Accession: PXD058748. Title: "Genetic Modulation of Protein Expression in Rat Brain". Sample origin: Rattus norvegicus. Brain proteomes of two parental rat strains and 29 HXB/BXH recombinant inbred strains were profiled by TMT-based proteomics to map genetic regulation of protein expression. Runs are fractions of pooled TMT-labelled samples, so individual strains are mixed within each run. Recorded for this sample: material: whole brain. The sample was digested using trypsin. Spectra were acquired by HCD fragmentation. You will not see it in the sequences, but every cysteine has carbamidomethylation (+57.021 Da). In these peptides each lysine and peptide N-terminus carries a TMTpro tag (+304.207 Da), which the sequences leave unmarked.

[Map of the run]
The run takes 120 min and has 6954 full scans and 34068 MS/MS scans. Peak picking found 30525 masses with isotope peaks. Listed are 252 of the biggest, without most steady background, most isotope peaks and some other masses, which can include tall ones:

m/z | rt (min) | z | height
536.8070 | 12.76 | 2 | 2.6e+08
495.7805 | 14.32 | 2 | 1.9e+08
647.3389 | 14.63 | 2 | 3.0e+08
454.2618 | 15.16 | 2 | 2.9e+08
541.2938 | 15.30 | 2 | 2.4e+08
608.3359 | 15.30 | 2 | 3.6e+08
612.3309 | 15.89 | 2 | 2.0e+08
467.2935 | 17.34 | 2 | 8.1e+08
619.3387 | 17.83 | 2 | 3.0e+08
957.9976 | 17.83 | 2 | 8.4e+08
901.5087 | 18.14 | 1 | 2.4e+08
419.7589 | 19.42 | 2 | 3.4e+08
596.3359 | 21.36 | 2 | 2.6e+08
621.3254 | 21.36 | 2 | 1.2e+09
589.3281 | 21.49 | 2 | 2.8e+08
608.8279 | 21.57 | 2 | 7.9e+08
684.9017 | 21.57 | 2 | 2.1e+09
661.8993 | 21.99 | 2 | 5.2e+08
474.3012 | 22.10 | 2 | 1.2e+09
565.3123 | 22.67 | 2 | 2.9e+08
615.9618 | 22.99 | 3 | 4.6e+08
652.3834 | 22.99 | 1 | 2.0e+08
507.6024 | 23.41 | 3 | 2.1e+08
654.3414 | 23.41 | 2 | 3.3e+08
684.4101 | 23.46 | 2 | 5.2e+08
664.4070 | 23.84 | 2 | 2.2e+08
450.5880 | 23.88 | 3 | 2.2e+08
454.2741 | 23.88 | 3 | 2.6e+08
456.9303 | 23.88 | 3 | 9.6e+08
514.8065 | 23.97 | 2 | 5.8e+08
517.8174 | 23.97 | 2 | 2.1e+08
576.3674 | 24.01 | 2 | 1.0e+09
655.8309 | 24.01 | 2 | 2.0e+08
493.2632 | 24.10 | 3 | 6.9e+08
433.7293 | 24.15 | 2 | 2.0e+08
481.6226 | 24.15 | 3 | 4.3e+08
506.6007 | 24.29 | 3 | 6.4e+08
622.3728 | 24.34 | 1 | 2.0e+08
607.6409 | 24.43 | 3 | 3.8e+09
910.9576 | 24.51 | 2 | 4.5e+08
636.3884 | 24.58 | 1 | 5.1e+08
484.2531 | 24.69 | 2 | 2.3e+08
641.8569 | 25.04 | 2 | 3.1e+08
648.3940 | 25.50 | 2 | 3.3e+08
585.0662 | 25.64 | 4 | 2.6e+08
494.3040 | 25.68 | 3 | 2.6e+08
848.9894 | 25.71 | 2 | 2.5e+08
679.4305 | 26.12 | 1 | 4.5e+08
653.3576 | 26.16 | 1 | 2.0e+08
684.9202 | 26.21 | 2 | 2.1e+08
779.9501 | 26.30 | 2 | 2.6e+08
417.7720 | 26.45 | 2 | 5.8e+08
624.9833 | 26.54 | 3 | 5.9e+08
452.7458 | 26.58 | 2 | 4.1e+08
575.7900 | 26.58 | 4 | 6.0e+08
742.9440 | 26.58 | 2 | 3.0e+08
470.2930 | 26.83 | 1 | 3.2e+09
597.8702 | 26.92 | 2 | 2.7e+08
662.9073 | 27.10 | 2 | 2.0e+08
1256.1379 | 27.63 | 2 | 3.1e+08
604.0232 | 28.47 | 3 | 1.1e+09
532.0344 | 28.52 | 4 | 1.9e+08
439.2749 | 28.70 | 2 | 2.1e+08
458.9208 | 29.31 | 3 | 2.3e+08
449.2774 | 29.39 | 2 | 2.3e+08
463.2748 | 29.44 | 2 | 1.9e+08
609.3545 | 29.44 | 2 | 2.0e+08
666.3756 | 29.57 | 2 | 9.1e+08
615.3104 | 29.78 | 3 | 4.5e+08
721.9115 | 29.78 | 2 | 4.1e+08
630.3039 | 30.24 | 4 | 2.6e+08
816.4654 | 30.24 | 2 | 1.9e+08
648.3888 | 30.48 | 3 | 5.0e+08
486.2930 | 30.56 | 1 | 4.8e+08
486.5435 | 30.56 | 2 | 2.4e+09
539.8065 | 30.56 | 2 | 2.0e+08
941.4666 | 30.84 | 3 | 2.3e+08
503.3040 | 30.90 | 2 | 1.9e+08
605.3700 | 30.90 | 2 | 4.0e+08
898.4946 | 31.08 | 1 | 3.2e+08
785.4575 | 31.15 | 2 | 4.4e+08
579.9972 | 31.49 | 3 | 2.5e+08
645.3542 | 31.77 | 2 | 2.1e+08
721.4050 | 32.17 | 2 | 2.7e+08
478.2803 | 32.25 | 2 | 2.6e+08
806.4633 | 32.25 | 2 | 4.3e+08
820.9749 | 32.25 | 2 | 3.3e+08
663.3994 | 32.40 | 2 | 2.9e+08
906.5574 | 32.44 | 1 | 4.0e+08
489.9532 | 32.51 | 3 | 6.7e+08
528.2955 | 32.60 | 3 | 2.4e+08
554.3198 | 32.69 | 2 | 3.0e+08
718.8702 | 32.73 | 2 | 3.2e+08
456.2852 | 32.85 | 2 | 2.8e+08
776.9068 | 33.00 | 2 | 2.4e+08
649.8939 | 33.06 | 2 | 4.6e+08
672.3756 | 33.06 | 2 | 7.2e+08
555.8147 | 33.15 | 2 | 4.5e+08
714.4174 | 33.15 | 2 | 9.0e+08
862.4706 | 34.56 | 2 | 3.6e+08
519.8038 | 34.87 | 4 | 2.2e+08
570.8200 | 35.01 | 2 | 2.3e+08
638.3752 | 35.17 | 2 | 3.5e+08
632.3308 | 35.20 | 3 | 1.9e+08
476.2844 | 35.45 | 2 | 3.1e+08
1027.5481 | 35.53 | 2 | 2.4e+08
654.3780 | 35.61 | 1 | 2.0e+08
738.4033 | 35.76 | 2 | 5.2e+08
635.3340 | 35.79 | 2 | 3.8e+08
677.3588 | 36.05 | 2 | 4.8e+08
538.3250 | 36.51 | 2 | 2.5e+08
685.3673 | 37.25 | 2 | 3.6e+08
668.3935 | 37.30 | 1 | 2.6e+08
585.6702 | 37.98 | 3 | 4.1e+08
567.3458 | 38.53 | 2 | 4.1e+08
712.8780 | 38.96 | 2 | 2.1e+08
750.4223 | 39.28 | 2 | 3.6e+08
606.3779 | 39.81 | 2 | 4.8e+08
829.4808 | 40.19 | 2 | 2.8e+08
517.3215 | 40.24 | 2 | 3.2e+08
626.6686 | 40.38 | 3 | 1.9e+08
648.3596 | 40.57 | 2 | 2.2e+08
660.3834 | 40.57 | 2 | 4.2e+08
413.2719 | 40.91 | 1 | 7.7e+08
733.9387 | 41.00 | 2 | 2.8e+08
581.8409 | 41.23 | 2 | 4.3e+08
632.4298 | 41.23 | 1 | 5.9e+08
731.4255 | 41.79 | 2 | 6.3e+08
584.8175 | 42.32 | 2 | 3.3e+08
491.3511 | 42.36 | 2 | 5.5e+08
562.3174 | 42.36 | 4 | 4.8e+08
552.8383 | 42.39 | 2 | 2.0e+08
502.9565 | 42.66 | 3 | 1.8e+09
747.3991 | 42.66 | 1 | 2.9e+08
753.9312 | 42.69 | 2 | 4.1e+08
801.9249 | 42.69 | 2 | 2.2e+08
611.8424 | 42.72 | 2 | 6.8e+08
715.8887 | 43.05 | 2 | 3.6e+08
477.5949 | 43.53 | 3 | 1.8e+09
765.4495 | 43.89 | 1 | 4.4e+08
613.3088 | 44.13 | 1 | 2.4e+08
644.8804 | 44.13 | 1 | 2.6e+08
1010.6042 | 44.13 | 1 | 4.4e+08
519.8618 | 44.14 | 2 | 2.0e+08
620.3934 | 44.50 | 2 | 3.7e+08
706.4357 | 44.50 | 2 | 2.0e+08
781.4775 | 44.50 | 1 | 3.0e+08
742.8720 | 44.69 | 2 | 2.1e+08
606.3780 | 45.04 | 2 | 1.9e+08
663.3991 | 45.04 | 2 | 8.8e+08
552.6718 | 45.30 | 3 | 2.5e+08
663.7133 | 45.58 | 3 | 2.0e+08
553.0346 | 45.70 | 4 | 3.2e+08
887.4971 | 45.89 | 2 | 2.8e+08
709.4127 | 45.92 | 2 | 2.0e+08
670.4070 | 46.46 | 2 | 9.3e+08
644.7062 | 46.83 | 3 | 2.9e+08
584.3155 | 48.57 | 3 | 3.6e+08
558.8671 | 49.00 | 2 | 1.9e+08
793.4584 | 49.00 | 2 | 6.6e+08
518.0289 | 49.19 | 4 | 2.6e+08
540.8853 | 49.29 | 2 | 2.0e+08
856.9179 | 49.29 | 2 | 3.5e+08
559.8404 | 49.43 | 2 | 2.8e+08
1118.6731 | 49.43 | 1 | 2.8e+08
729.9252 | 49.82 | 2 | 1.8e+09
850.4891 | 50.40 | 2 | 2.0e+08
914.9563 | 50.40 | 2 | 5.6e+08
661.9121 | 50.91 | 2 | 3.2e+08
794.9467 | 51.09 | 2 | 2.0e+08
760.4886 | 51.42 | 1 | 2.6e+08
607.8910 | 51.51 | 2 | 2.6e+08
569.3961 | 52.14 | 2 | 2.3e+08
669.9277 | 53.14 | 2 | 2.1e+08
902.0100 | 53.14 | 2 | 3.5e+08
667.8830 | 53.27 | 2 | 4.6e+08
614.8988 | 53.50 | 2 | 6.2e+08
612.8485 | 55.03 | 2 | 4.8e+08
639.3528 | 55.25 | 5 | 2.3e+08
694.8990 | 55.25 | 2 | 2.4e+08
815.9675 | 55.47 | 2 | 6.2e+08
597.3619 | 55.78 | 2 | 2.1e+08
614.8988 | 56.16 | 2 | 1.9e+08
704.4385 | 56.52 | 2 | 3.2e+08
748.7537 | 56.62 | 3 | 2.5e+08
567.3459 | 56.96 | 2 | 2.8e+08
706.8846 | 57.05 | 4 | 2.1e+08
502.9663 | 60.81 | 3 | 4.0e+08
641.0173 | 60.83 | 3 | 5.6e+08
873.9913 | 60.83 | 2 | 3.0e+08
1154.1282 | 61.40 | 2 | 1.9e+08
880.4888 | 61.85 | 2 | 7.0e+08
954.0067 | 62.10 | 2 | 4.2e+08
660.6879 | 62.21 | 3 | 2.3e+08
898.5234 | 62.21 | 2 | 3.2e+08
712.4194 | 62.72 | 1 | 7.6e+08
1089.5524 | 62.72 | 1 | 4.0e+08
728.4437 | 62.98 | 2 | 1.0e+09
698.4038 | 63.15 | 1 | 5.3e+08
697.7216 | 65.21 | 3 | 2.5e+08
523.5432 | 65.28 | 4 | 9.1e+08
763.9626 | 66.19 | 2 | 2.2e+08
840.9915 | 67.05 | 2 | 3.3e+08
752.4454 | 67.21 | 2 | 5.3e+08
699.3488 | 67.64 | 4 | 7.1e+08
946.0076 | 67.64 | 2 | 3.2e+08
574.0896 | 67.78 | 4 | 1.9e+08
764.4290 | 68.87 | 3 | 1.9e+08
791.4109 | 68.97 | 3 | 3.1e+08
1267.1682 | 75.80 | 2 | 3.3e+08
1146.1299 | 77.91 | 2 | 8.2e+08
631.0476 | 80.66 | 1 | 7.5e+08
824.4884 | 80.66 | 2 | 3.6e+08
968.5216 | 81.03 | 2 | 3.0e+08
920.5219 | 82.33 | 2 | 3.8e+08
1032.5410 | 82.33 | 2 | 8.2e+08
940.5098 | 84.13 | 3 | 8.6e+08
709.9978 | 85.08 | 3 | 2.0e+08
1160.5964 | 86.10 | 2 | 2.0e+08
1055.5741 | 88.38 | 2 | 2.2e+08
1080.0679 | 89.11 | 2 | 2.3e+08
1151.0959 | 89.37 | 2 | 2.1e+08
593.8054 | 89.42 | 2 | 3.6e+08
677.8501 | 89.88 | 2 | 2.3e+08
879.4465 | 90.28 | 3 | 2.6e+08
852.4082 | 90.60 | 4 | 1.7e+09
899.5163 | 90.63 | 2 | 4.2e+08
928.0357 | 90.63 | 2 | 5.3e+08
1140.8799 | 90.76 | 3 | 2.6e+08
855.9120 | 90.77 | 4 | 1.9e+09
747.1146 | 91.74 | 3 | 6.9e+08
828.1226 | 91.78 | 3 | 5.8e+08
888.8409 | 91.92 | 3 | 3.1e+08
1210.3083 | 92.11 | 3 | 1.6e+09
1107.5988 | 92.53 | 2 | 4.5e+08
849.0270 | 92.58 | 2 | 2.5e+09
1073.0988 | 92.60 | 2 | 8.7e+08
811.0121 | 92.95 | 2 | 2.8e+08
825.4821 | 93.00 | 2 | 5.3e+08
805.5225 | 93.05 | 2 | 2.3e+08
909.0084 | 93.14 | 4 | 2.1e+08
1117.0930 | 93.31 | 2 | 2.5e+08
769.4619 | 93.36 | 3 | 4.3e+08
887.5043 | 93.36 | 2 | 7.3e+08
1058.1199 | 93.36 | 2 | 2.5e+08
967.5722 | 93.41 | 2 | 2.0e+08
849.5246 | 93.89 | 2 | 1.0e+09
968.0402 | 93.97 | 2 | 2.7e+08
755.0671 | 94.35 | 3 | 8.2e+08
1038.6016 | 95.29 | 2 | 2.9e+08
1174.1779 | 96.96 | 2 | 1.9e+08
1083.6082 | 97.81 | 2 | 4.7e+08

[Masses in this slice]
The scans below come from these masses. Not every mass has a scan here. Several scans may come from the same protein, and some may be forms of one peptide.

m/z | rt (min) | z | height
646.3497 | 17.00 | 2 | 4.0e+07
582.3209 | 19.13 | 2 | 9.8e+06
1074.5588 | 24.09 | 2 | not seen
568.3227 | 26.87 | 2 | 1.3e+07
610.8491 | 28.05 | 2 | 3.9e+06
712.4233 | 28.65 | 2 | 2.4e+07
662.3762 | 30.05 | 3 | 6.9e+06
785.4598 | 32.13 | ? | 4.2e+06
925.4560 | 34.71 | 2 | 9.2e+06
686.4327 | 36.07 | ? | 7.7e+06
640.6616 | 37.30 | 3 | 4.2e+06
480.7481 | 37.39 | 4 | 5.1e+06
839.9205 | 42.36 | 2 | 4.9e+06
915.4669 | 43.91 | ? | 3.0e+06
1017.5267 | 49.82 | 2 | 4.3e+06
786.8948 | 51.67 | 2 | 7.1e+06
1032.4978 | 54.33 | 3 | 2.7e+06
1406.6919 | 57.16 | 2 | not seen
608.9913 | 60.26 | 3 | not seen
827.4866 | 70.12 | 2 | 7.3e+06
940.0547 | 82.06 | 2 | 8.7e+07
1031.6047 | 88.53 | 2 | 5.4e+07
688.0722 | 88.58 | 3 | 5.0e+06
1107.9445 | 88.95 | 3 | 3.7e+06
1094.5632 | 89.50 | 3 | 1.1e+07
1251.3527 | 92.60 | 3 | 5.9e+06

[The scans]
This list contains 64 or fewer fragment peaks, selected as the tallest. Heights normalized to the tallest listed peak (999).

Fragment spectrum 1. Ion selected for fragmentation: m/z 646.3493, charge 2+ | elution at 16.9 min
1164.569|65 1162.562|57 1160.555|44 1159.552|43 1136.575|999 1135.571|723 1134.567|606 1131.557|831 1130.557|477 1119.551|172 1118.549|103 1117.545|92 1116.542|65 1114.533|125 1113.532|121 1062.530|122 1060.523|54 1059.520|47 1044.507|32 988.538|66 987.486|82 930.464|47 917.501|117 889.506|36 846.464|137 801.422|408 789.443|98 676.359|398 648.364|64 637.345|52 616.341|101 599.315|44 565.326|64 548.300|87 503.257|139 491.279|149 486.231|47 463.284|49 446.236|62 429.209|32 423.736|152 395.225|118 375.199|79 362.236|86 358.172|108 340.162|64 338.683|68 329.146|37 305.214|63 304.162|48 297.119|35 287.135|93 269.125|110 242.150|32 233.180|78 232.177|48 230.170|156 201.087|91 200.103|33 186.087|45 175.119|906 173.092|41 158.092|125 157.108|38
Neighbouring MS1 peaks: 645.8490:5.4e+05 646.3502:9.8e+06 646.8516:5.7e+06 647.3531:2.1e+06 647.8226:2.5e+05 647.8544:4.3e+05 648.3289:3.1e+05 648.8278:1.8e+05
Interpretation: GEGQLGAAER (confidence 99%)
Fragment ions: [(175.119, "y1+"), (304.162, "y2+"), (375.199, "y3+"), (446.236, "y4+"), (503.257, "y5+"), (616.341, "y6+"), (801.422, "y8+"), (930.464, "y9+"), (362.236, "b1+"), (491.279, "b2+"), (548.300, "b3+"), (676.359, "b4+"), (789.443, "b5+"), (846.464, "b6+"), (917.501, "b7+"), (988.538, "b8+"), (157.108, "y1-H2O+"), (158.092, "y1-NH3+"), (287.135, "y2-NH3+"), (358.172, "y3-NH3+"), (429.209, "y4-NH3+"), (486.231, "y5-NH3+"), (599.315, "y6-NH3+"), (463.284, "a2+"), (648.364, "a4+"), (889.506, "a7+"), (637.345, "prec-H2O++"), (200.103, "internal-GAA"), (242.150, "internal-LGA"), (329.146, "internal-GAAE"), (305.214, "tag ion")]

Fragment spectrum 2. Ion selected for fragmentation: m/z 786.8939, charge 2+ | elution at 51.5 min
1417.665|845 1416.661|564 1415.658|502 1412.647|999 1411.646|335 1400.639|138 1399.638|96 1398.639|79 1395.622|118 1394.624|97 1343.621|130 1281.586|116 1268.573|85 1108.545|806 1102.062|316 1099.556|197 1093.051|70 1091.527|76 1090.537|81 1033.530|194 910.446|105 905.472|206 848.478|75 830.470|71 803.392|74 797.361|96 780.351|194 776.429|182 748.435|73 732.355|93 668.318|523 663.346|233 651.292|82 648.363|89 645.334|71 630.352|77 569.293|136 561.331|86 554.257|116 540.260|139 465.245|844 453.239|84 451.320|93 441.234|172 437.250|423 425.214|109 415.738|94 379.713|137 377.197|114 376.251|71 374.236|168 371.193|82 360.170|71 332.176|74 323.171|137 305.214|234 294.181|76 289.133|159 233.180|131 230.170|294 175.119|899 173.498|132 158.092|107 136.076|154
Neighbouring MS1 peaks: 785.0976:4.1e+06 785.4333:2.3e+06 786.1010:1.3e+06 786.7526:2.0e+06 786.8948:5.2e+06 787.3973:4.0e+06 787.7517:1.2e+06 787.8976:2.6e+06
Interpretation: CPTLEQYAMR (confidence 99%)
Fragment ions: [(175.119, "y1+"), (377.197, "y3+"), (540.260, "y4+"), (668.318, "y5+"), (797.361, "y6+"), (910.446, "y7+"), (1108.545, "y9+"), (465.245, "b1+"), (663.346, "b3+"), (776.429, "b4+"), (905.472, "b5+"), (1033.530, "b6+"), (158.092, "y1-NH3+"), (289.133, "y2-NH3+"), (360.170, "y3-NH3+"), (651.292, "y5-NH3+"), (1090.537, "y9-H2O+"), (1091.527, "y9-NH3+"), (645.334, "b3-H2O+"), (437.250, "a1+"), (748.435, "a4+"), (371.193, "internal-LEQ"), (441.234, "internal-PTLE"), (569.293, "internal-PTLEQ"), (732.355, "internal-PTLEQY"), (136.076, "immonium Y"), (305.214, "tag ion")]

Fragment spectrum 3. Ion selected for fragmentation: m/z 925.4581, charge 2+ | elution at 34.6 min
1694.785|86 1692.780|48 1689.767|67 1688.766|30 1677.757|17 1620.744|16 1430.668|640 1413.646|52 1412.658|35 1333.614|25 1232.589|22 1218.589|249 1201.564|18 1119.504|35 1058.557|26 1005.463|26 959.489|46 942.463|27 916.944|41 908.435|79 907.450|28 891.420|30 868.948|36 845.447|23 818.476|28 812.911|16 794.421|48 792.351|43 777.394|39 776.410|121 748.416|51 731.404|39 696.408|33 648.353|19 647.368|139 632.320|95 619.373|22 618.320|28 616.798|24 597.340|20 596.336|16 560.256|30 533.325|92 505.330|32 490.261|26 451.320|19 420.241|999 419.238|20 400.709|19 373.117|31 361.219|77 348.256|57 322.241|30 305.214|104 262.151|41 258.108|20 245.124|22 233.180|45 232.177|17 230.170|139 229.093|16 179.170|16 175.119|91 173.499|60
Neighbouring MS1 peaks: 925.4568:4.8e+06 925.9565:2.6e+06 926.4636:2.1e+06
Interpretation: DPDCVNNLQEVSR (confidence 99%)
Fragment ions: [(175.119, "y1+"), (262.151, "y2+"), (361.219, "y3+"), (490.261, "y4+"), (618.320, "y5+"), (731.404, "y6+"), (845.447, "y7+"), (959.489, "y8+"), (1058.557, "y9+"), (1218.589, "y10+"), (1333.614, "y11+"), (1430.668, "y12+"), (420.241, "b1+"), (632.320, "b3+"), (792.351, "b4+"), (891.420, "b5+"), (1005.463, "b6+"), (1119.504, "b7+"), (1232.589, "b8+"), (245.124, "y2-NH3+"), (942.463, "y8-NH3+"), (1201.564, "y10-NH3+"), (1412.658, "y12-H2O+"), (1413.646, "y12-NH3+"), (916.944, "prec-NH3++"), (229.093, "internal-NN"), (258.108, "internal-QE"), (373.117, "internal-PDC"), (305.214, "tag ion")]

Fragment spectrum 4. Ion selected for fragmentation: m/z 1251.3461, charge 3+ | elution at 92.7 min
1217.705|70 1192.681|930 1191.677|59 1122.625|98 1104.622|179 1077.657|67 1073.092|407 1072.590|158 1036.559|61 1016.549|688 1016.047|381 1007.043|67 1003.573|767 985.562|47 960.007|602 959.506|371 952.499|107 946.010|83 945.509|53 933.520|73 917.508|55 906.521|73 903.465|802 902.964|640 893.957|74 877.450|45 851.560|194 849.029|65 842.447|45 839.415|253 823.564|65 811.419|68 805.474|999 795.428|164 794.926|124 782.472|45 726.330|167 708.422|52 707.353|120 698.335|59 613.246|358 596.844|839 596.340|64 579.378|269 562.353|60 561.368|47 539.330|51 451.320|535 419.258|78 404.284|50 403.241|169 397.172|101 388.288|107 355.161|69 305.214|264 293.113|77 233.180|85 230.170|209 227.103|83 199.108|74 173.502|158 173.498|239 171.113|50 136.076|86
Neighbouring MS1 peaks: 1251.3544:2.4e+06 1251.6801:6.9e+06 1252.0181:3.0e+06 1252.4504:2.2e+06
Interpretation: NKPEDPPSDTDILIVYELTPTPEQK (confidence 90%)
Fragment ions: [(451.320, "y1+"), (579.378, "y2+"), (708.422, "y3+"), (805.474, "y4+"), (403.241, "y4++"), (906.521, "y5+"), (1003.573, "y6+"), (1104.622, "y7+"), (1217.705, "y8+"), (419.258, "b1+"), (851.560, "b2+"), (1077.657, "b4+"), (539.330, "b4++"), (1192.681, "b5+"), (596.844, "b5++"), (794.926, "b9++"), (902.964, "b11++"), (959.506, "b12++"), (1016.047, "b13++"), (1072.590, "b14++"), (561.368, "y2-H2O+"), (562.353, "y2-NH3+"), (985.562, "y6-H2O+"), (893.957, "b11-H2O++"), (1007.043, "b13-H2O++"), (823.564, "a2+"), (171.113, "internal-TP-CO"), (199.108, "internal-TP"), (227.103, "internal-PE"), (293.113, "internal-YE"), (355.161, "internal-PEQ"), (397.172, "internal-DPPS"), (613.246, "internal-PPSDTD"), (136.076, "immonium Y"), (305.214, "tag ion"), (795.428, "b9++ M+1"), (903.465, "b11++ M+1"), (960.007, "b12++ M+1"), (1016.549, "b13++ M+1")]

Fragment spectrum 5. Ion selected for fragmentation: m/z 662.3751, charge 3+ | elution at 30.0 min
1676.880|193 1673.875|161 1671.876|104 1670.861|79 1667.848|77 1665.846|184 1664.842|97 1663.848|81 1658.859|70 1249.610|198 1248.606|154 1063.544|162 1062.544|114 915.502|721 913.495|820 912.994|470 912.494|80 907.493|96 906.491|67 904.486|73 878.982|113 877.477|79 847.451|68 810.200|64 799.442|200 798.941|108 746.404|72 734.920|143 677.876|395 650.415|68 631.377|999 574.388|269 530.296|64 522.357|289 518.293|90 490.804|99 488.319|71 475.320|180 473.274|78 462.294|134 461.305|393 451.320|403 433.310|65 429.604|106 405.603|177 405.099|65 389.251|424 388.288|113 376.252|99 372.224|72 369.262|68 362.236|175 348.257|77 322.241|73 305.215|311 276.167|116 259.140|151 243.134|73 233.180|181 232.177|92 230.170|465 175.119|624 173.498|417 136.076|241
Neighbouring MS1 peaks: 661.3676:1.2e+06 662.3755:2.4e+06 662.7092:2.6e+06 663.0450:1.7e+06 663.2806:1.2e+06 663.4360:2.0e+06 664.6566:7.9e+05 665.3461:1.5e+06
Interpretation: KGESQTDIEITR (confidence 99%)
Fragment ions: [(175.119, "y1+"), (276.167, "y2+"), (389.251, "y3+"), (518.293, "y4+"), (631.377, "y5+"), (746.404, "y6+"), (847.451, "y7+"), (1062.544, "y9+"), (1248.606, "y11+"), (369.262, "b1++"), (462.294, "b3++"), (677.876, "b7++"), (798.941, "b9++"), (259.140, "y2-NH3+"), (372.224, "y3-NH3+"), (305.215, "tag ion"), (799.442, "b9++ M+1"), (1249.610, "y11+ M+1")]

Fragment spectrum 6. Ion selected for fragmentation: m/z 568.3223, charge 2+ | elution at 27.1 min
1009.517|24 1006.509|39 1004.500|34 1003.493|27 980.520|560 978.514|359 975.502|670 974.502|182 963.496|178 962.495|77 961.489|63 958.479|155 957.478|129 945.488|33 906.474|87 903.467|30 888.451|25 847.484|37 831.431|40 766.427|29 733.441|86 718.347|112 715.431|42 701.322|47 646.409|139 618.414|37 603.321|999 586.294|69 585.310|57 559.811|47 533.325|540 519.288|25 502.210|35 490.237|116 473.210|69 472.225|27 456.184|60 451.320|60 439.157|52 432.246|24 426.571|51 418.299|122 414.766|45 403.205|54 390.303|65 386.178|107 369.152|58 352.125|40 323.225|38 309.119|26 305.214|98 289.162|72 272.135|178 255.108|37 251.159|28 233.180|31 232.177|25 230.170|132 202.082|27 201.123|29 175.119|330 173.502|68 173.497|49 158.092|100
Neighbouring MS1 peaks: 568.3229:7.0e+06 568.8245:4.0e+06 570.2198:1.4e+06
Interpretation: LDISNNR (confidence 40%); IDLSNNR (confidence 40%); LDLSNNR (confidence 5%); IDISNNR (confidence 5%)
Fragment ions (best match): [(175.119, "y1+"), (289.162, "y2+"), (403.205, "y3+"), (490.237, "y4+"), (603.321, "y5+"), (718.347, "y6+"), (418.299, "b1+"), (533.325, "b2+"), (646.409, "b3+"), (733.441, "b4+"), (847.484, "b5+"), (158.092, "y1-NH3+"), (272.135, "y2-NH3+"), (386.178, "y3-NH3+"), (472.225, "y4-H2O+"), (473.210, "y4-NH3+"), (585.310, "y5-H2O+"), (586.294, "y5-NH3+"), (701.322, "y6-NH3+"), (715.431, "b4-H2O+"), (390.303, "a1+"), (618.414, "a3+"), (559.811, "prec-NH3++"), (201.123, "internal-IS"), (202.082, "internal-SN"), (305.214, "tag ion")]

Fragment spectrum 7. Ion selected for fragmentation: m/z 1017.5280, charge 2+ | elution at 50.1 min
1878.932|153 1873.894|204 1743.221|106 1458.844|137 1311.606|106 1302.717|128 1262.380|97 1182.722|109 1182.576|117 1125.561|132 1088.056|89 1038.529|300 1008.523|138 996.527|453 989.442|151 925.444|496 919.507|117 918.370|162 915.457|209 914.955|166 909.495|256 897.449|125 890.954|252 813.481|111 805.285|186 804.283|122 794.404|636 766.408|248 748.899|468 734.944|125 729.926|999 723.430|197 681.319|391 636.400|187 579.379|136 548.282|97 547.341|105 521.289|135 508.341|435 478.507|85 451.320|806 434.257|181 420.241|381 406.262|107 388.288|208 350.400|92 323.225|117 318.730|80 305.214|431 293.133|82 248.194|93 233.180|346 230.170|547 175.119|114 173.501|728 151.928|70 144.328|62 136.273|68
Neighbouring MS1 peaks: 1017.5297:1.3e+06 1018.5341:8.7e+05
Interpretation: DTCIMISGESGAGK (confidence 99%)
Fragment ions: [(451.320, "y1+"), (508.341, "y2+"), (579.379, "y3+"), (636.400, "y4+"), (723.430, "y5+"), (909.495, "y7+"), (996.527, "y8+"), (420.241, "b1+"), (521.289, "b2+"), (681.319, "b3+"), (794.404, "b4+"), (925.444, "b5+"), (1038.529, "b6+"), (1125.561, "b7+"), (1182.576, "b8+"), (766.408, "a4+"), (897.449, "a5+"), (1008.523, "prec-H2O++"), (305.214, "tag ion")]

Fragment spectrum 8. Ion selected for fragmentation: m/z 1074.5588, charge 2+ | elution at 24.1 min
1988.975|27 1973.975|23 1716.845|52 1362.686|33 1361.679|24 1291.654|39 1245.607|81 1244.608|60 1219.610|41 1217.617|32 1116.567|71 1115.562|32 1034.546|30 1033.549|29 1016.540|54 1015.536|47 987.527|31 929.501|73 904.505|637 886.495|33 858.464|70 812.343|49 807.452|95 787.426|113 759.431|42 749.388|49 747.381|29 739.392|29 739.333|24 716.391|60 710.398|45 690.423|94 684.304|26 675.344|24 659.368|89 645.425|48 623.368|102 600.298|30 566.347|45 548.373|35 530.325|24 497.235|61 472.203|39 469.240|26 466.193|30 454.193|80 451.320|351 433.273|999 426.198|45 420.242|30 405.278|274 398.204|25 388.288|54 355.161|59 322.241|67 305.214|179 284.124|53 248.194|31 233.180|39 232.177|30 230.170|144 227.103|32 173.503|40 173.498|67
Interpretation: QPEGAAAGEEPPSGDK (confidence 99%)
Fragment ions: [(451.320, "y1+"), (566.347, "y2+"), (623.368, "y3+"), (710.398, "y4+"), (807.452, "y5+"), (904.505, "y6+"), (1033.549, "y7+"), (1219.610, "y9+"), (1361.679, "y11+"), (433.273, "b1+"), (530.325, "b2+"), (659.368, "b3+"), (716.391, "b4+"), (787.426, "b5+"), (858.464, "b6+"), (929.501, "b7+"), (1115.562, "b9+"), (1244.608, "b10+"), (886.495, "y6-H2O+"), (1015.536, "y7-H2O+"), (405.278, "a1+"), (759.431, "a5+"), (227.103, "internal-PE"), (284.124, "internal-PEG"), (355.161, "internal-PEGA"), (426.198, "internal-PEGAA"), (454.193, "internal-PPSGD"), (497.235, "internal-PEGAAA"), (305.214, "tag ion"), (1016.540, "y7-H2O+ M+1"), (1034.546, "y7+ M+1"), (1245.607, "b10+ M+1"), (1362.686, "y11+ M+1")]

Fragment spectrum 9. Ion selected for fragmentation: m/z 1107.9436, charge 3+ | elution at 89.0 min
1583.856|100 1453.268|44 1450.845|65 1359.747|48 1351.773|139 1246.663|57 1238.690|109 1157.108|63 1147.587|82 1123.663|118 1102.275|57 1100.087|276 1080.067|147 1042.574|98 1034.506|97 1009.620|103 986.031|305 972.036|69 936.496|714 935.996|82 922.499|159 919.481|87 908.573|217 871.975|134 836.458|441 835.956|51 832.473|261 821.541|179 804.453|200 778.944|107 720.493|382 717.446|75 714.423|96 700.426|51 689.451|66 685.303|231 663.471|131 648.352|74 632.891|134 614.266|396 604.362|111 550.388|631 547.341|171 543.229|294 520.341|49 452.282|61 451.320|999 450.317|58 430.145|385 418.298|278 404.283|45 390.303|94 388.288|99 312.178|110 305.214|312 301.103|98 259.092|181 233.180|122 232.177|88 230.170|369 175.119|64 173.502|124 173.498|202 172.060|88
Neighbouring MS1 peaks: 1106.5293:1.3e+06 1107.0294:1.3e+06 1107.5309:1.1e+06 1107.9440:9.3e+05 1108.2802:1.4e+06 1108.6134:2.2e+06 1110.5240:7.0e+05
Interpretation: LEGIDKYEDAEVLDNTSTGIVK (confidence 99%)
Fragment ions: [(451.320, "y1+"), (550.388, "y2+"), (663.471, "y3+"), (720.493, "y4+"), (821.541, "y5+"), (908.573, "y6+"), (1009.620, "y7+"), (1123.663, "y8+"), (1238.690, "y9+"), (1351.773, "y10+"), (1450.845, "y11+"), (1359.747, "y19++"), (418.298, "b1+"), (547.341, "b2+"), (604.362, "b3+"), (717.446, "b4+"), (832.473, "b5+"), (632.891, "b6++"), (714.423, "b7++"), (778.944, "b8++"), (836.458, "b9++"), (871.975, "b10++"), (936.496, "b11++"), (986.031, "b12++"), (1042.574, "b13++"), (1100.087, "b14++"), (1157.108, "b15++"), (390.303, "a1+"), (689.451, "a4+"), (1102.275, "prec-NH3+++"), (305.214, "tag ion")]

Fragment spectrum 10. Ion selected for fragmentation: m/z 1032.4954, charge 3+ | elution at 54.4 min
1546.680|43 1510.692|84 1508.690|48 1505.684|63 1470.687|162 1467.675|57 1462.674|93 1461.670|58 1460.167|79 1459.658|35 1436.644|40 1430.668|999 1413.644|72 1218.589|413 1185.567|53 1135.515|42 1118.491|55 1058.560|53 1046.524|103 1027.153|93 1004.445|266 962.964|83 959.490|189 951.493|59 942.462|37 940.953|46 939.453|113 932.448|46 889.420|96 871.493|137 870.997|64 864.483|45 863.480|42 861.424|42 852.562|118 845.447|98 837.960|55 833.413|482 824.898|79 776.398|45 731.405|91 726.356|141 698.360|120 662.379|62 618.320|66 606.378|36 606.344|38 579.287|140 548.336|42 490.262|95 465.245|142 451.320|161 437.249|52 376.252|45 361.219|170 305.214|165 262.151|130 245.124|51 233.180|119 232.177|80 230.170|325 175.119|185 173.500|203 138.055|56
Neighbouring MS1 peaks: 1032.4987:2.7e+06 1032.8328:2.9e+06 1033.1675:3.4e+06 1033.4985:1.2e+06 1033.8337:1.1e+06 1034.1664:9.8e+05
Relative to scan 3, the neutral mass is about 1245.56 Da heavier. Shared peaks include scan 3's y4+, y5+, y6+, y7+, y8+, y9+, y10+ and y12+.
Interpretation: CNFYDNKDPDCVNNLQEVSR (confidence 99%)
Fragment ions: [(175.119, "y1+"), (262.151, "y2+"), (361.219, "y3+"), (490.262, "y4+"), (618.320, "y5+"), (731.405, "y6+"), (845.447, "y7+"), (959.490, "y8+"), (1058.560, "y9+"), (1218.589, "y10+"), (1430.668, "y12+"), (1046.524, "y15++"), (1185.567, "y17++"), (465.245, "b1+"), (579.287, "b2+"), (726.356, "b3+"), (889.420, "b4+"), (1004.445, "b5+"), (1118.491, "b6+"), (833.413, "b8++"), (939.453, "b10++"), (245.124, "y2-NH3+"), (942.462, "y8-NH3+"), (1413.644, "y12-NH3+"), (824.898, "b8-NH3++"), (437.249, "a1+"), (698.360, "a3+"), (861.424, "a4+"), (548.336, "internal-KD"), (662.379, "internal-DNK"), (305.214, "tag ion")]

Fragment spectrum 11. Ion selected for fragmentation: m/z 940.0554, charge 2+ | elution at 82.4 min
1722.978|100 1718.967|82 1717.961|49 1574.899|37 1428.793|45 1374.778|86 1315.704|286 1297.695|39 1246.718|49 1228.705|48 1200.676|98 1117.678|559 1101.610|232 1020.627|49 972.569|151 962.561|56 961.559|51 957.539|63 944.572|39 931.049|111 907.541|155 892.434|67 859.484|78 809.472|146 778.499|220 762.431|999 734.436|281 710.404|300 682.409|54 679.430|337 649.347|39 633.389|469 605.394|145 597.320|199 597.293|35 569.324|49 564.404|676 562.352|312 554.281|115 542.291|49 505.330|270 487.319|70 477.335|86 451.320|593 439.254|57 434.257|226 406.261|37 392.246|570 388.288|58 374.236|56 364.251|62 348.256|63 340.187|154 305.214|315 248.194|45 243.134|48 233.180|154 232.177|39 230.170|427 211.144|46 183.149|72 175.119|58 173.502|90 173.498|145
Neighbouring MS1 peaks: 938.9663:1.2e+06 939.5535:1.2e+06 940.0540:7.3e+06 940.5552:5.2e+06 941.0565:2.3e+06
Interpretation: SLGAEPLEVDLK (confidence 99%)
Fragment ions: [(451.320, "y1+"), (564.404, "y2+"), (679.430, "y3+"), (778.499, "y4+"), (907.541, "y5+"), (1020.627, "y6+"), (1117.678, "y7+"), (1246.718, "y8+"), (1374.778, "y10+"), (392.246, "b1+"), (505.330, "b2+"), (562.352, "b3+"), (633.389, "b4+"), (762.431, "b5+"), (859.484, "b6+"), (972.569, "b7+"), (1101.610, "b8+"), (1200.676, "b9+"), (1315.704, "b10+"), (1428.793, "b11+"), (1228.705, "y8-H2O+"), (487.319, "b2-H2O+"), (1297.695, "b10-H2O+"), (364.251, "a1+"), (477.335, "a2+"), (605.394, "a4+"), (734.436, "a5+"), (944.572, "a7+"), (931.049, "prec-H2O++"), (183.149, "internal-PL-CO"), (211.144, "internal-PL"), (243.134, "internal-LE"), (340.187, "internal-EPL"), (439.254, "internal-PLEV"), (554.281, "internal-PLEVD"), (305.214, "tag ion")]

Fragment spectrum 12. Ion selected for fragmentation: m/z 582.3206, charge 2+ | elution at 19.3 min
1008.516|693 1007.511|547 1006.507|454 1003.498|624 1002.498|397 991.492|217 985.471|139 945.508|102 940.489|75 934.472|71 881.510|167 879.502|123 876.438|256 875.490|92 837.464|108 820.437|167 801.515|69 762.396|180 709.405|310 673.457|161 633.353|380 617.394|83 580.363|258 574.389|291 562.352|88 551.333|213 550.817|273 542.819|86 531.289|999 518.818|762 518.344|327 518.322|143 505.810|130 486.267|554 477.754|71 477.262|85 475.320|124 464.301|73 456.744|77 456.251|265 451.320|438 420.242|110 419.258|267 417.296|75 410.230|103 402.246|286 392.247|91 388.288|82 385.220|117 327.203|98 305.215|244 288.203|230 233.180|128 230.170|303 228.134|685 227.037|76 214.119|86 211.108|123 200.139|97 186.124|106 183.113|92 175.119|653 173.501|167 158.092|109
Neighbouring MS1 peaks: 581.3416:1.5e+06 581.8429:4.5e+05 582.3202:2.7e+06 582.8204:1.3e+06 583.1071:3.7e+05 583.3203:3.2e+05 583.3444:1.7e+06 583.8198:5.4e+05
Interpretation: NVDENIR (confidence 99%)
Fragment ions: [(175.119, "y1+"), (288.203, "y2+"), (402.246, "y3+"), (531.289, "y4+"), (419.258, "b1+"), (518.322, "b2+"), (633.353, "b3+"), (762.396, "b4+"), (876.438, "b5+"), (158.092, "y1-NH3+"), (385.220, "y3-NH3+"), (305.215, "tag ion")]

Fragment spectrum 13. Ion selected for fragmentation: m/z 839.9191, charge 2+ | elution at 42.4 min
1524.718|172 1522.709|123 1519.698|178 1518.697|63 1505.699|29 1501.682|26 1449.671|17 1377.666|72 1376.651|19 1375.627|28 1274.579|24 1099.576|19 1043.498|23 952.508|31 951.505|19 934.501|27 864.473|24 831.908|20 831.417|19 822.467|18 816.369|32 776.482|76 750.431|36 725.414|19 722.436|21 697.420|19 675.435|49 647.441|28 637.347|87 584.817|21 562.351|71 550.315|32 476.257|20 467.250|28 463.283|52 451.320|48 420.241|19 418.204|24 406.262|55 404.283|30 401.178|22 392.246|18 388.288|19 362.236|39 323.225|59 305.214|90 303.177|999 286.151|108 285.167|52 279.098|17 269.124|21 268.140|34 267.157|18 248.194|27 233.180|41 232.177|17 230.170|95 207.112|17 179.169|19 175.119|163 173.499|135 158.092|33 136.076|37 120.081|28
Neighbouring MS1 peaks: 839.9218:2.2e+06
Interpretation: TGSSLNSFYDQR (confidence 99%)
Fragment ions: [(175.119, "y1+"), (303.177, "y2+"), (418.204, "y3+"), (406.262, "b1+"), (463.283, "b2+"), (550.315, "b3+"), (637.347, "b4+"), (750.431, "b5+"), (864.473, "b6+"), (951.505, "b7+"), (158.092, "y1-NH3+"), (285.167, "y2-H2O+"), (286.151, "y2-NH3+"), (401.178, "y3-NH3+"), (722.436, "a5+"), (279.098, "internal-YD"), (120.081, "immonium F"), (136.076, "immonium Y"), (305.214, "tag ion")]

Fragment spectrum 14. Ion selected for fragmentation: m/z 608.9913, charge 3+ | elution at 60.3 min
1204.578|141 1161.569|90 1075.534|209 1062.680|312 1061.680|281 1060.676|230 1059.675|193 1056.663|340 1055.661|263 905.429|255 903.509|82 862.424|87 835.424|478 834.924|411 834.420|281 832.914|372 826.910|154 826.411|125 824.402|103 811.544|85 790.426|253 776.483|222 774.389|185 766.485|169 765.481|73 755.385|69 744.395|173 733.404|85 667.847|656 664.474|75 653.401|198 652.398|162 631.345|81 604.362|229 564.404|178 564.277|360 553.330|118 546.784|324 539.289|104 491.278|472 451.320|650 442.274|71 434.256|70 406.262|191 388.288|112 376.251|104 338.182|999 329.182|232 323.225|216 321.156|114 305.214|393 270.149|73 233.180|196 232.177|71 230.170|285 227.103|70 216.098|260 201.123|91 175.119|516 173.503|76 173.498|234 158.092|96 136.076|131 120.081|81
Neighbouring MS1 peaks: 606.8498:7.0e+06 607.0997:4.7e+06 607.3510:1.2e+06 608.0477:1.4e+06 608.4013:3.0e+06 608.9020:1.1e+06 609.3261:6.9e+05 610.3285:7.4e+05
Interpretation: ADIEGLMARPEYR (confidence 99%)
Fragment ions: [(175.119, "y1+"), (338.182, "y2+"), (564.277, "y4+"), (546.784, "y9++"), (667.847, "y11++"), (376.251, "b1+"), (491.278, "b2+"), (604.362, "b3+"), (733.404, "b4+"), (790.426, "b5+"), (903.509, "b6+"), (631.345, "b9++"), (744.395, "b11++"), (158.092, "y1-NH3+"), (321.156, "y2-NH3+"), (774.389, "y6-NH3+"), (905.429, "y7-NH3+"), (1075.534, "y9-NH3+"), (1204.578, "y10-NH3+"), (136.076, "immonium Y"), (305.214, "tag ion")]

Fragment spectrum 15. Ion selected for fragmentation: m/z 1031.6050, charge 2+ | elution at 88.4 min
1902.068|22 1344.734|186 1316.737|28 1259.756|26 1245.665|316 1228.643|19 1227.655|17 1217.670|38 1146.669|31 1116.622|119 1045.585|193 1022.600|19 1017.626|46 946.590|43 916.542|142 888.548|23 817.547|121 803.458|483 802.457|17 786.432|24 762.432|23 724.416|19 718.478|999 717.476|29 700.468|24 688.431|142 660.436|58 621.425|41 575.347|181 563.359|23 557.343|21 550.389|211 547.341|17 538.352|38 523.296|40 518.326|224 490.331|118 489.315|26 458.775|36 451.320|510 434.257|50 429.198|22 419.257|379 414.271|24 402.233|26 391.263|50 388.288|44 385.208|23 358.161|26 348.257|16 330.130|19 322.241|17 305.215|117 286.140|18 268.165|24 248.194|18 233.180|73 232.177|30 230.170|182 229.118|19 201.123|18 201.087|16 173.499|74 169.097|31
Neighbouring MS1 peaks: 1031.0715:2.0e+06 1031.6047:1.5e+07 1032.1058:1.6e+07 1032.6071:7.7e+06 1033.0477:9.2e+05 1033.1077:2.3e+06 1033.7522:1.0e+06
Interpretation: NVGLDIEAEVPAVK (confidence 99%)
Fragment ions: [(451.320, "y1+"), (550.389, "y2+"), (621.425, "y3+"), (718.478, "y4+"), (817.547, "y5+"), (946.590, "y6+"), (1017.626, "y7+"), (1146.669, "y8+"), (1259.756, "y9+"), (419.257, "b1+"), (518.326, "b2+"), (575.347, "b3+"), (688.431, "b4+"), (803.458, "b5+"), (916.542, "b6+"), (1045.585, "b7+"), (1116.622, "b8+"), (1245.665, "b9+"), (1344.734, "b10+"), (700.468, "y4-H2O+"), (786.432, "b5-NH3+"), (1227.655, "b9-H2O+"), (1228.643, "b9-NH3+"), (391.263, "a1+"), (490.331, "a2+"), (660.436, "a4+"), (888.548, "a6+"), (1217.670, "a9+"), (1316.737, "a10+"), (1022.600, "prec-H2O++"), (169.097, "internal-PA"), (201.087, "internal-EA"), (201.123, "internal-LD-CO"), (229.118, "internal-LD"), (268.165, "internal-VPA"), (286.140, "internal-GLD"), (330.130, "internal-EAE"), (358.161, "internal-DIE"), (385.208, "internal-VGLD"), (429.198, "internal-DIEA"), (305.215, "tag ion")]

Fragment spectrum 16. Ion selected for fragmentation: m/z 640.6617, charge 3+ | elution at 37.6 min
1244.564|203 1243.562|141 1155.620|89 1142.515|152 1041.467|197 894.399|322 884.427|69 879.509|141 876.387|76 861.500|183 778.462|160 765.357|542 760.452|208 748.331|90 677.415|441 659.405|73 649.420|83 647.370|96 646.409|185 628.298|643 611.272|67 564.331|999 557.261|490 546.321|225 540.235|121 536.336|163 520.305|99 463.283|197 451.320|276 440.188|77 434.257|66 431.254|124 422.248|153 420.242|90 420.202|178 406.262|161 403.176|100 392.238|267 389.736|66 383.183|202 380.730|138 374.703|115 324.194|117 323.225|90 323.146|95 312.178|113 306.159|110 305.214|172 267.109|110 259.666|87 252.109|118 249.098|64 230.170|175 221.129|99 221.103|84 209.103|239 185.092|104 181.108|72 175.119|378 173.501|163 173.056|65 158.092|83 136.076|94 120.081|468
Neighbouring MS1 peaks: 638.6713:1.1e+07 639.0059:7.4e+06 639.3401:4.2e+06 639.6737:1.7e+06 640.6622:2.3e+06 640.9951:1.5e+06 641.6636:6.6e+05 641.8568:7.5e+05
Interpretation: TGTITTFEHAHNMR (confidence 99%)
Fragment ions: [(175.119, "y1+"), (306.159, "y2+"), (420.202, "y3+"), (557.261, "y4+"), (628.298, "y5+"), (765.357, "y6+"), (383.183, "y6++"), (894.399, "y7+"), (1041.467, "y8+"), (1142.515, "y9+"), (1243.562, "y10+"), (406.262, "b1+"), (463.283, "b2+"), (564.331, "b3+"), (677.415, "b4+"), (778.462, "b5+"), (879.509, "b6+"), (1155.620, "b8+"), (158.092, "y1-NH3+"), (403.176, "y3-NH3+"), (540.235, "y4-NH3+"), (611.272, "y5-NH3+"), (748.331, "y6-NH3+"), (876.387, "y7-H2O+"), (546.321, "b3-H2O+"), (659.405, "b4-H2O+"), (760.452, "b5-H2O+"), (861.500, "b6-H2O+"), (536.336, "a3+"), (649.420, "a4+"), (181.108, "internal-HA-CO"), (209.103, "internal-HA"), (249.098, "internal-EH-H2O"), (252.109, "internal-HN"), (267.109, "internal-EH"), (323.146, "internal-AHN"), (120.081, "immonium F"), (305.214, "tag ion"), (1244.564, "y10+ M+1")]

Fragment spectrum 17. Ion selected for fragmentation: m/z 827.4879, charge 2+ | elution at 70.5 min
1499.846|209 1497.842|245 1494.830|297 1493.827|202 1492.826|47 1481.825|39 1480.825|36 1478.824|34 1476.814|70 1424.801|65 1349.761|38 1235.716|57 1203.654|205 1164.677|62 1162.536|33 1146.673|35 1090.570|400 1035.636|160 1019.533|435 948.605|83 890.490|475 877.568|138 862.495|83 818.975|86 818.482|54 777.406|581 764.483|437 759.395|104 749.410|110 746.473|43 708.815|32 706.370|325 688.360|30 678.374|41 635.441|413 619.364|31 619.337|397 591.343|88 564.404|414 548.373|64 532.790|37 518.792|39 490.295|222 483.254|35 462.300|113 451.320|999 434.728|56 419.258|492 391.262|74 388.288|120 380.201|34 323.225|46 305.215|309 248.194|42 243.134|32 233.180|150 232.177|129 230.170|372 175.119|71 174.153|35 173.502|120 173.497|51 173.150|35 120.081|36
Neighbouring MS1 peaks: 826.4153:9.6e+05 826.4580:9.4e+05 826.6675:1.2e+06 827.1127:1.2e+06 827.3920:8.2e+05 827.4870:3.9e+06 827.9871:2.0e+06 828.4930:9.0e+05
Interpretation: NAESAIEALK (confidence 99%)
Fragment ions: [(451.320, "y1+"), (564.404, "y2+"), (635.441, "y3+"), (764.483, "y4+"), (877.568, "y5+"), (948.605, "y6+"), (1035.636, "y7+"), (1164.677, "y8+"), (1235.716, "y9+"), (419.258, "b1+"), (490.295, "b2+"), (619.337, "b3+"), (706.370, "b4+"), (777.406, "b5+"), (890.490, "b6+"), (1019.533, "b7+"), (1090.570, "b8+"), (1203.654, "b9+"), (746.473, "y4-H2O+"), (1146.673, "y8-H2O+"), (688.360, "b4-H2O+"), (759.395, "b5-H2O+"), (391.262, "a1+"), (462.300, "a2+"), (591.343, "a3+"), (678.374, "a4+"), (749.410, "a5+"), (862.495, "a6+"), (818.482, "prec-H2O++"), (818.975, "prec-NH3++"), (243.134, "internal-IE"), (305.215, "tag ion")]

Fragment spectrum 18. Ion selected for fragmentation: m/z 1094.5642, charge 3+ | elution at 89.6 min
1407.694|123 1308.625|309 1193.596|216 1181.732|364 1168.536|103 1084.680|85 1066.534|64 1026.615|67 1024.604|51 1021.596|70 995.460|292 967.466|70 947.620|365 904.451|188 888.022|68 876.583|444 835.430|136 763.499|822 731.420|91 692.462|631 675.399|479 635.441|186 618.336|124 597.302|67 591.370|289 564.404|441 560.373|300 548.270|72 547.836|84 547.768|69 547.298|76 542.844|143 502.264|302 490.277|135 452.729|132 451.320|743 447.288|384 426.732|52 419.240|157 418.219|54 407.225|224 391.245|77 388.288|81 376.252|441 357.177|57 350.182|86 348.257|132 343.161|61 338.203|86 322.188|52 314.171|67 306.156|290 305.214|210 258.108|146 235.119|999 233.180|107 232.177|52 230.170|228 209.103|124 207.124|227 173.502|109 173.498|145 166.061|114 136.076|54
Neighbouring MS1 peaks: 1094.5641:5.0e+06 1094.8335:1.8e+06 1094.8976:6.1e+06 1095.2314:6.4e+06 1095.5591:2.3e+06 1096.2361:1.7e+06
Interpretation: AALDCCVVDVQEYSADPHAIAGALK (confidence 99%)
Fragment ions: [(451.320, "y1+"), (564.404, "y2+"), (635.441, "y3+"), (692.462, "y4+"), (763.499, "y5+"), (876.583, "y6+"), (947.620, "y7+"), (1084.680, "y8+"), (542.844, "y8++"), (1181.732, "y9+"), (591.370, "y9++"), (376.252, "b1+"), (447.288, "b2+"), (560.373, "b3+"), (675.399, "b4+"), (835.430, "b5+"), (995.460, "b6+"), (1193.596, "b8+"), (1308.625, "b9+"), (1407.694, "b10+"), (348.257, "a1+"), (967.466, "a6+"), (207.124, "internal-PH-CO"), (209.103, "internal-HA"), (235.119, "internal-PH"), (258.108, "internal-QE"), (306.156, "internal-PHA"), (314.171, "internal-VVD"), (322.188, "internal-HAI"), (343.161, "internal-DVQ"), (357.177, "internal-VQE"), (419.240, "internal-PHAI"), (490.277, "internal-PHAIA"), (547.298, "internal-PHAIAG"), (136.076, "immonium Y"), (305.214, "tag ion")]

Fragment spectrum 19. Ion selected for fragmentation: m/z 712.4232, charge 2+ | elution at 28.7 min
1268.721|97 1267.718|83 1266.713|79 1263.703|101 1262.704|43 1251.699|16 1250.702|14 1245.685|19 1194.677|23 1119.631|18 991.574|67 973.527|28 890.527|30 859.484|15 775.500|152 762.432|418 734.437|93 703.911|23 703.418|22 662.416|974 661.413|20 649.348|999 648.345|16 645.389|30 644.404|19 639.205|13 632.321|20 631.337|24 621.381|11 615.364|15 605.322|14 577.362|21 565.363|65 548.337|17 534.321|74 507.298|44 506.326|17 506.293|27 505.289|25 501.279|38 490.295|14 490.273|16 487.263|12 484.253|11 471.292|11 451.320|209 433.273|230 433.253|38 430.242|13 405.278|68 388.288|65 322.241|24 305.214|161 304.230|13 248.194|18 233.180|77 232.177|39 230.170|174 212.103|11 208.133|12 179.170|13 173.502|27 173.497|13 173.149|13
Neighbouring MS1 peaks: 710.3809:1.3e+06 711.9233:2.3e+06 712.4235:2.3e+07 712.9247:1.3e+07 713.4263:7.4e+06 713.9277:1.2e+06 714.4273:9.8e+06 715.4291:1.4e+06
Interpretation: QTDIPNK (confidence 99%)
Fragment ions: [(451.320, "y1+"), (565.363, "y2+"), (662.416, "y3+"), (775.500, "y4+"), (890.527, "y5+"), (991.574, "y6+"), (433.273, "b1+"), (534.321, "b2+"), (649.348, "b3+"), (762.432, "b4+"), (859.484, "b5+"), (973.527, "b6+"), (548.337, "y2-NH3+"), (644.404, "y3-H2O+"), (645.389, "y3-NH3+"), (631.337, "b3-H2O+"), (632.321, "b3-NH3+"), (405.278, "a1+"), (506.326, "a2+"), (734.437, "a4+"), (703.418, "prec-H2O++"), (703.911, "prec-NH3++"), (212.103, "internal-PN"), (305.214, "tag ion")]

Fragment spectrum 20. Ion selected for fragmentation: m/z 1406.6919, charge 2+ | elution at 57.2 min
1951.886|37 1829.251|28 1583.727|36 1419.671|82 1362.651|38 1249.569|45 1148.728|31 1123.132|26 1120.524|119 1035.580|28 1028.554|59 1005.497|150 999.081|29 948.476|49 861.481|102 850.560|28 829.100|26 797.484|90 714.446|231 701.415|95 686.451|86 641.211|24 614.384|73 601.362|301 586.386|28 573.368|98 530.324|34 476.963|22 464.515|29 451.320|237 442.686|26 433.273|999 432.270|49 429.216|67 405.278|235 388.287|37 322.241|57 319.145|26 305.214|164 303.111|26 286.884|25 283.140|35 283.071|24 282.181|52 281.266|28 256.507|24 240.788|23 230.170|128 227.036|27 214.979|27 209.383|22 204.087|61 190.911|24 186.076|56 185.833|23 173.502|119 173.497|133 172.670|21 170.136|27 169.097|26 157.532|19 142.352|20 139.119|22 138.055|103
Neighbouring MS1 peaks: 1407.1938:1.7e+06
Interpretation: QPAIM[Oxidation]PGQSYGLEDGSCSYK (confidence 99%)
Fragment ions: [(451.320, "y1+"), (614.384, "y2+"), (701.415, "y3+"), (948.476, "y5+"), (1005.497, "y6+"), (1120.524, "y7+"), (1249.569, "y8+"), (1362.651, "y9+"), (1419.671, "y10+"), (1951.886, "y15+"), (433.273, "b1+"), (530.324, "b2+"), (601.362, "b3+"), (714.446, "b4+"), (861.481, "b5+"), (797.484, "b5-CH4SO+"), (405.278, "a1+"), (573.368, "a3+"), (686.451, "a4+"), (169.097, "internal-PA"), (282.181, "internal-PAI"), (283.140, "internal-PGQ"), (429.216, "internal-PAIM[Oxidation]"), (305.214, "tag ion")]

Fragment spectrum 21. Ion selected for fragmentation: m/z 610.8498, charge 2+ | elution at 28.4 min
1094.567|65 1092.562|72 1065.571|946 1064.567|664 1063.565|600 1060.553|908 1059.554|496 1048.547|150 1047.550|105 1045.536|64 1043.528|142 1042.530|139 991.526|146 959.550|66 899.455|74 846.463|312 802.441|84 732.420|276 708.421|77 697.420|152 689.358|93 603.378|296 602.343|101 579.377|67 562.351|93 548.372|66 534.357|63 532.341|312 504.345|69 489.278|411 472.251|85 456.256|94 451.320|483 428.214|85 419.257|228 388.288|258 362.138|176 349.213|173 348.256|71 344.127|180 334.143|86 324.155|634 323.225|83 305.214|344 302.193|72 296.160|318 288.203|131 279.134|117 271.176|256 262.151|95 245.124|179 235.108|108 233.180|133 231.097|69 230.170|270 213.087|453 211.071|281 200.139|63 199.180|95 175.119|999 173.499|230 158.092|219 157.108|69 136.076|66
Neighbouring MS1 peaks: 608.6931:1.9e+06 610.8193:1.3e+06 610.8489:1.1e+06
Interpretation: NLAENISR (confidence 99%)
Fragment ions: [(175.119, "y1+"), (262.151, "y2+"), (489.278, "y4+"), (689.358, "y6+"), (802.441, "y7+"), (419.257, "b1+"), (532.341, "b2+"), (603.378, "b3+"), (732.420, "b4+"), (846.463, "b5+"), (959.550, "b6+"), (157.108, "y1-H2O+"), (158.092, "y1-NH3+"), (245.124, "y2-NH3+"), (472.251, "y4-NH3+"), (504.345, "a2+"), (428.214, "internal-LAEN"), (305.214, "tag ion")]

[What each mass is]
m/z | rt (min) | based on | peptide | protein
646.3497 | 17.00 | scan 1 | GEGQLGAAER | Eef2
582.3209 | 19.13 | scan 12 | NVDENIR | Pnn
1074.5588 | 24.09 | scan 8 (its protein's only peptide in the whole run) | QPEGAAAGEEPPSGDK | Syap1 (rests on one peptide)
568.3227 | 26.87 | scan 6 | LDISNNR (I or L uncertain) | Omg
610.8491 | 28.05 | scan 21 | NLAENISR | Pygb (or a close relative)
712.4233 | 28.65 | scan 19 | QTDIPNK | Nedd4
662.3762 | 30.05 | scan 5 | KGESQTDIEITR | Cct3
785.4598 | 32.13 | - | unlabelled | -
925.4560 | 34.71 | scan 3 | DPDCVNNLQEVSR | Ctsa
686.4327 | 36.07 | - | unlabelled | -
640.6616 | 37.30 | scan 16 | TGTITTFEHAHNMR | Eef2
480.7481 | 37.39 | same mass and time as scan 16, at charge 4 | TGTITTFEHAHNMR | Eef2
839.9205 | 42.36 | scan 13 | TGSSLNSFYDQR | Ranbp2
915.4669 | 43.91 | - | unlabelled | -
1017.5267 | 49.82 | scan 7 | DTCIMISGESGAGK | Myo1d
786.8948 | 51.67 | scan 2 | CPTLEQYAMR | Cct5
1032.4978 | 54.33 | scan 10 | CNFYDNKDPDCVNNLQEVSR | Ctsa
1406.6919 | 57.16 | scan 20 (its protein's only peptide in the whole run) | QPAIM[Oxidation]PGQSYGLEDGSCSYK | Hnrnpl (rests on one peptide)
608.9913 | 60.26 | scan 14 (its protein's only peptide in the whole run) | ADIEGLMARPEYR | Actin-associated protein FAM107A (A6K0B1) (rests on one peptide)
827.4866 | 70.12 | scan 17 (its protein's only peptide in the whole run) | NAESAIEALK | Atp2a3 (rests on one peptide)
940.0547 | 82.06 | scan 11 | SLGAEPLEVDLK | Nnt
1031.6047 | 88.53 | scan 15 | NVGLDIEAEVPAVK | Cct8
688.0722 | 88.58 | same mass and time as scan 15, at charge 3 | NVGLDIEAEVPAVK | Cct8
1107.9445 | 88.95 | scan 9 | LEGIDKYEDAEVLDNTSTGIVK | Wdr44
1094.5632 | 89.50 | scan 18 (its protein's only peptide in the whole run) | AALDCCVVDVQEYSADPHAIAGALK | Arhgap44 (rests on one peptide)
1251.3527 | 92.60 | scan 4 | NKPEDPPSDTDILIVYELTPTPEQK | Ranbp2

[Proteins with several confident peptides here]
- Scans 1 and 16: 2 peptides of Elongation factor 2 (Eef2, P05197). These scans cover residues 240-249 and 482-495 of its 858 residues.
- Scans 3 and 10: 2 peptides of Carboxypeptidase (Ctsa, A6JXC2). These scans cover residues 259-278 of its 493 residues.
- Scans 4 and 13: 2 peptides of E3 SUMO-protein ligase RanBP2 (Ranbp2, A0A8I5YC36). These scans cover residues 585-596 and 2519-2543 of its 3114 residues.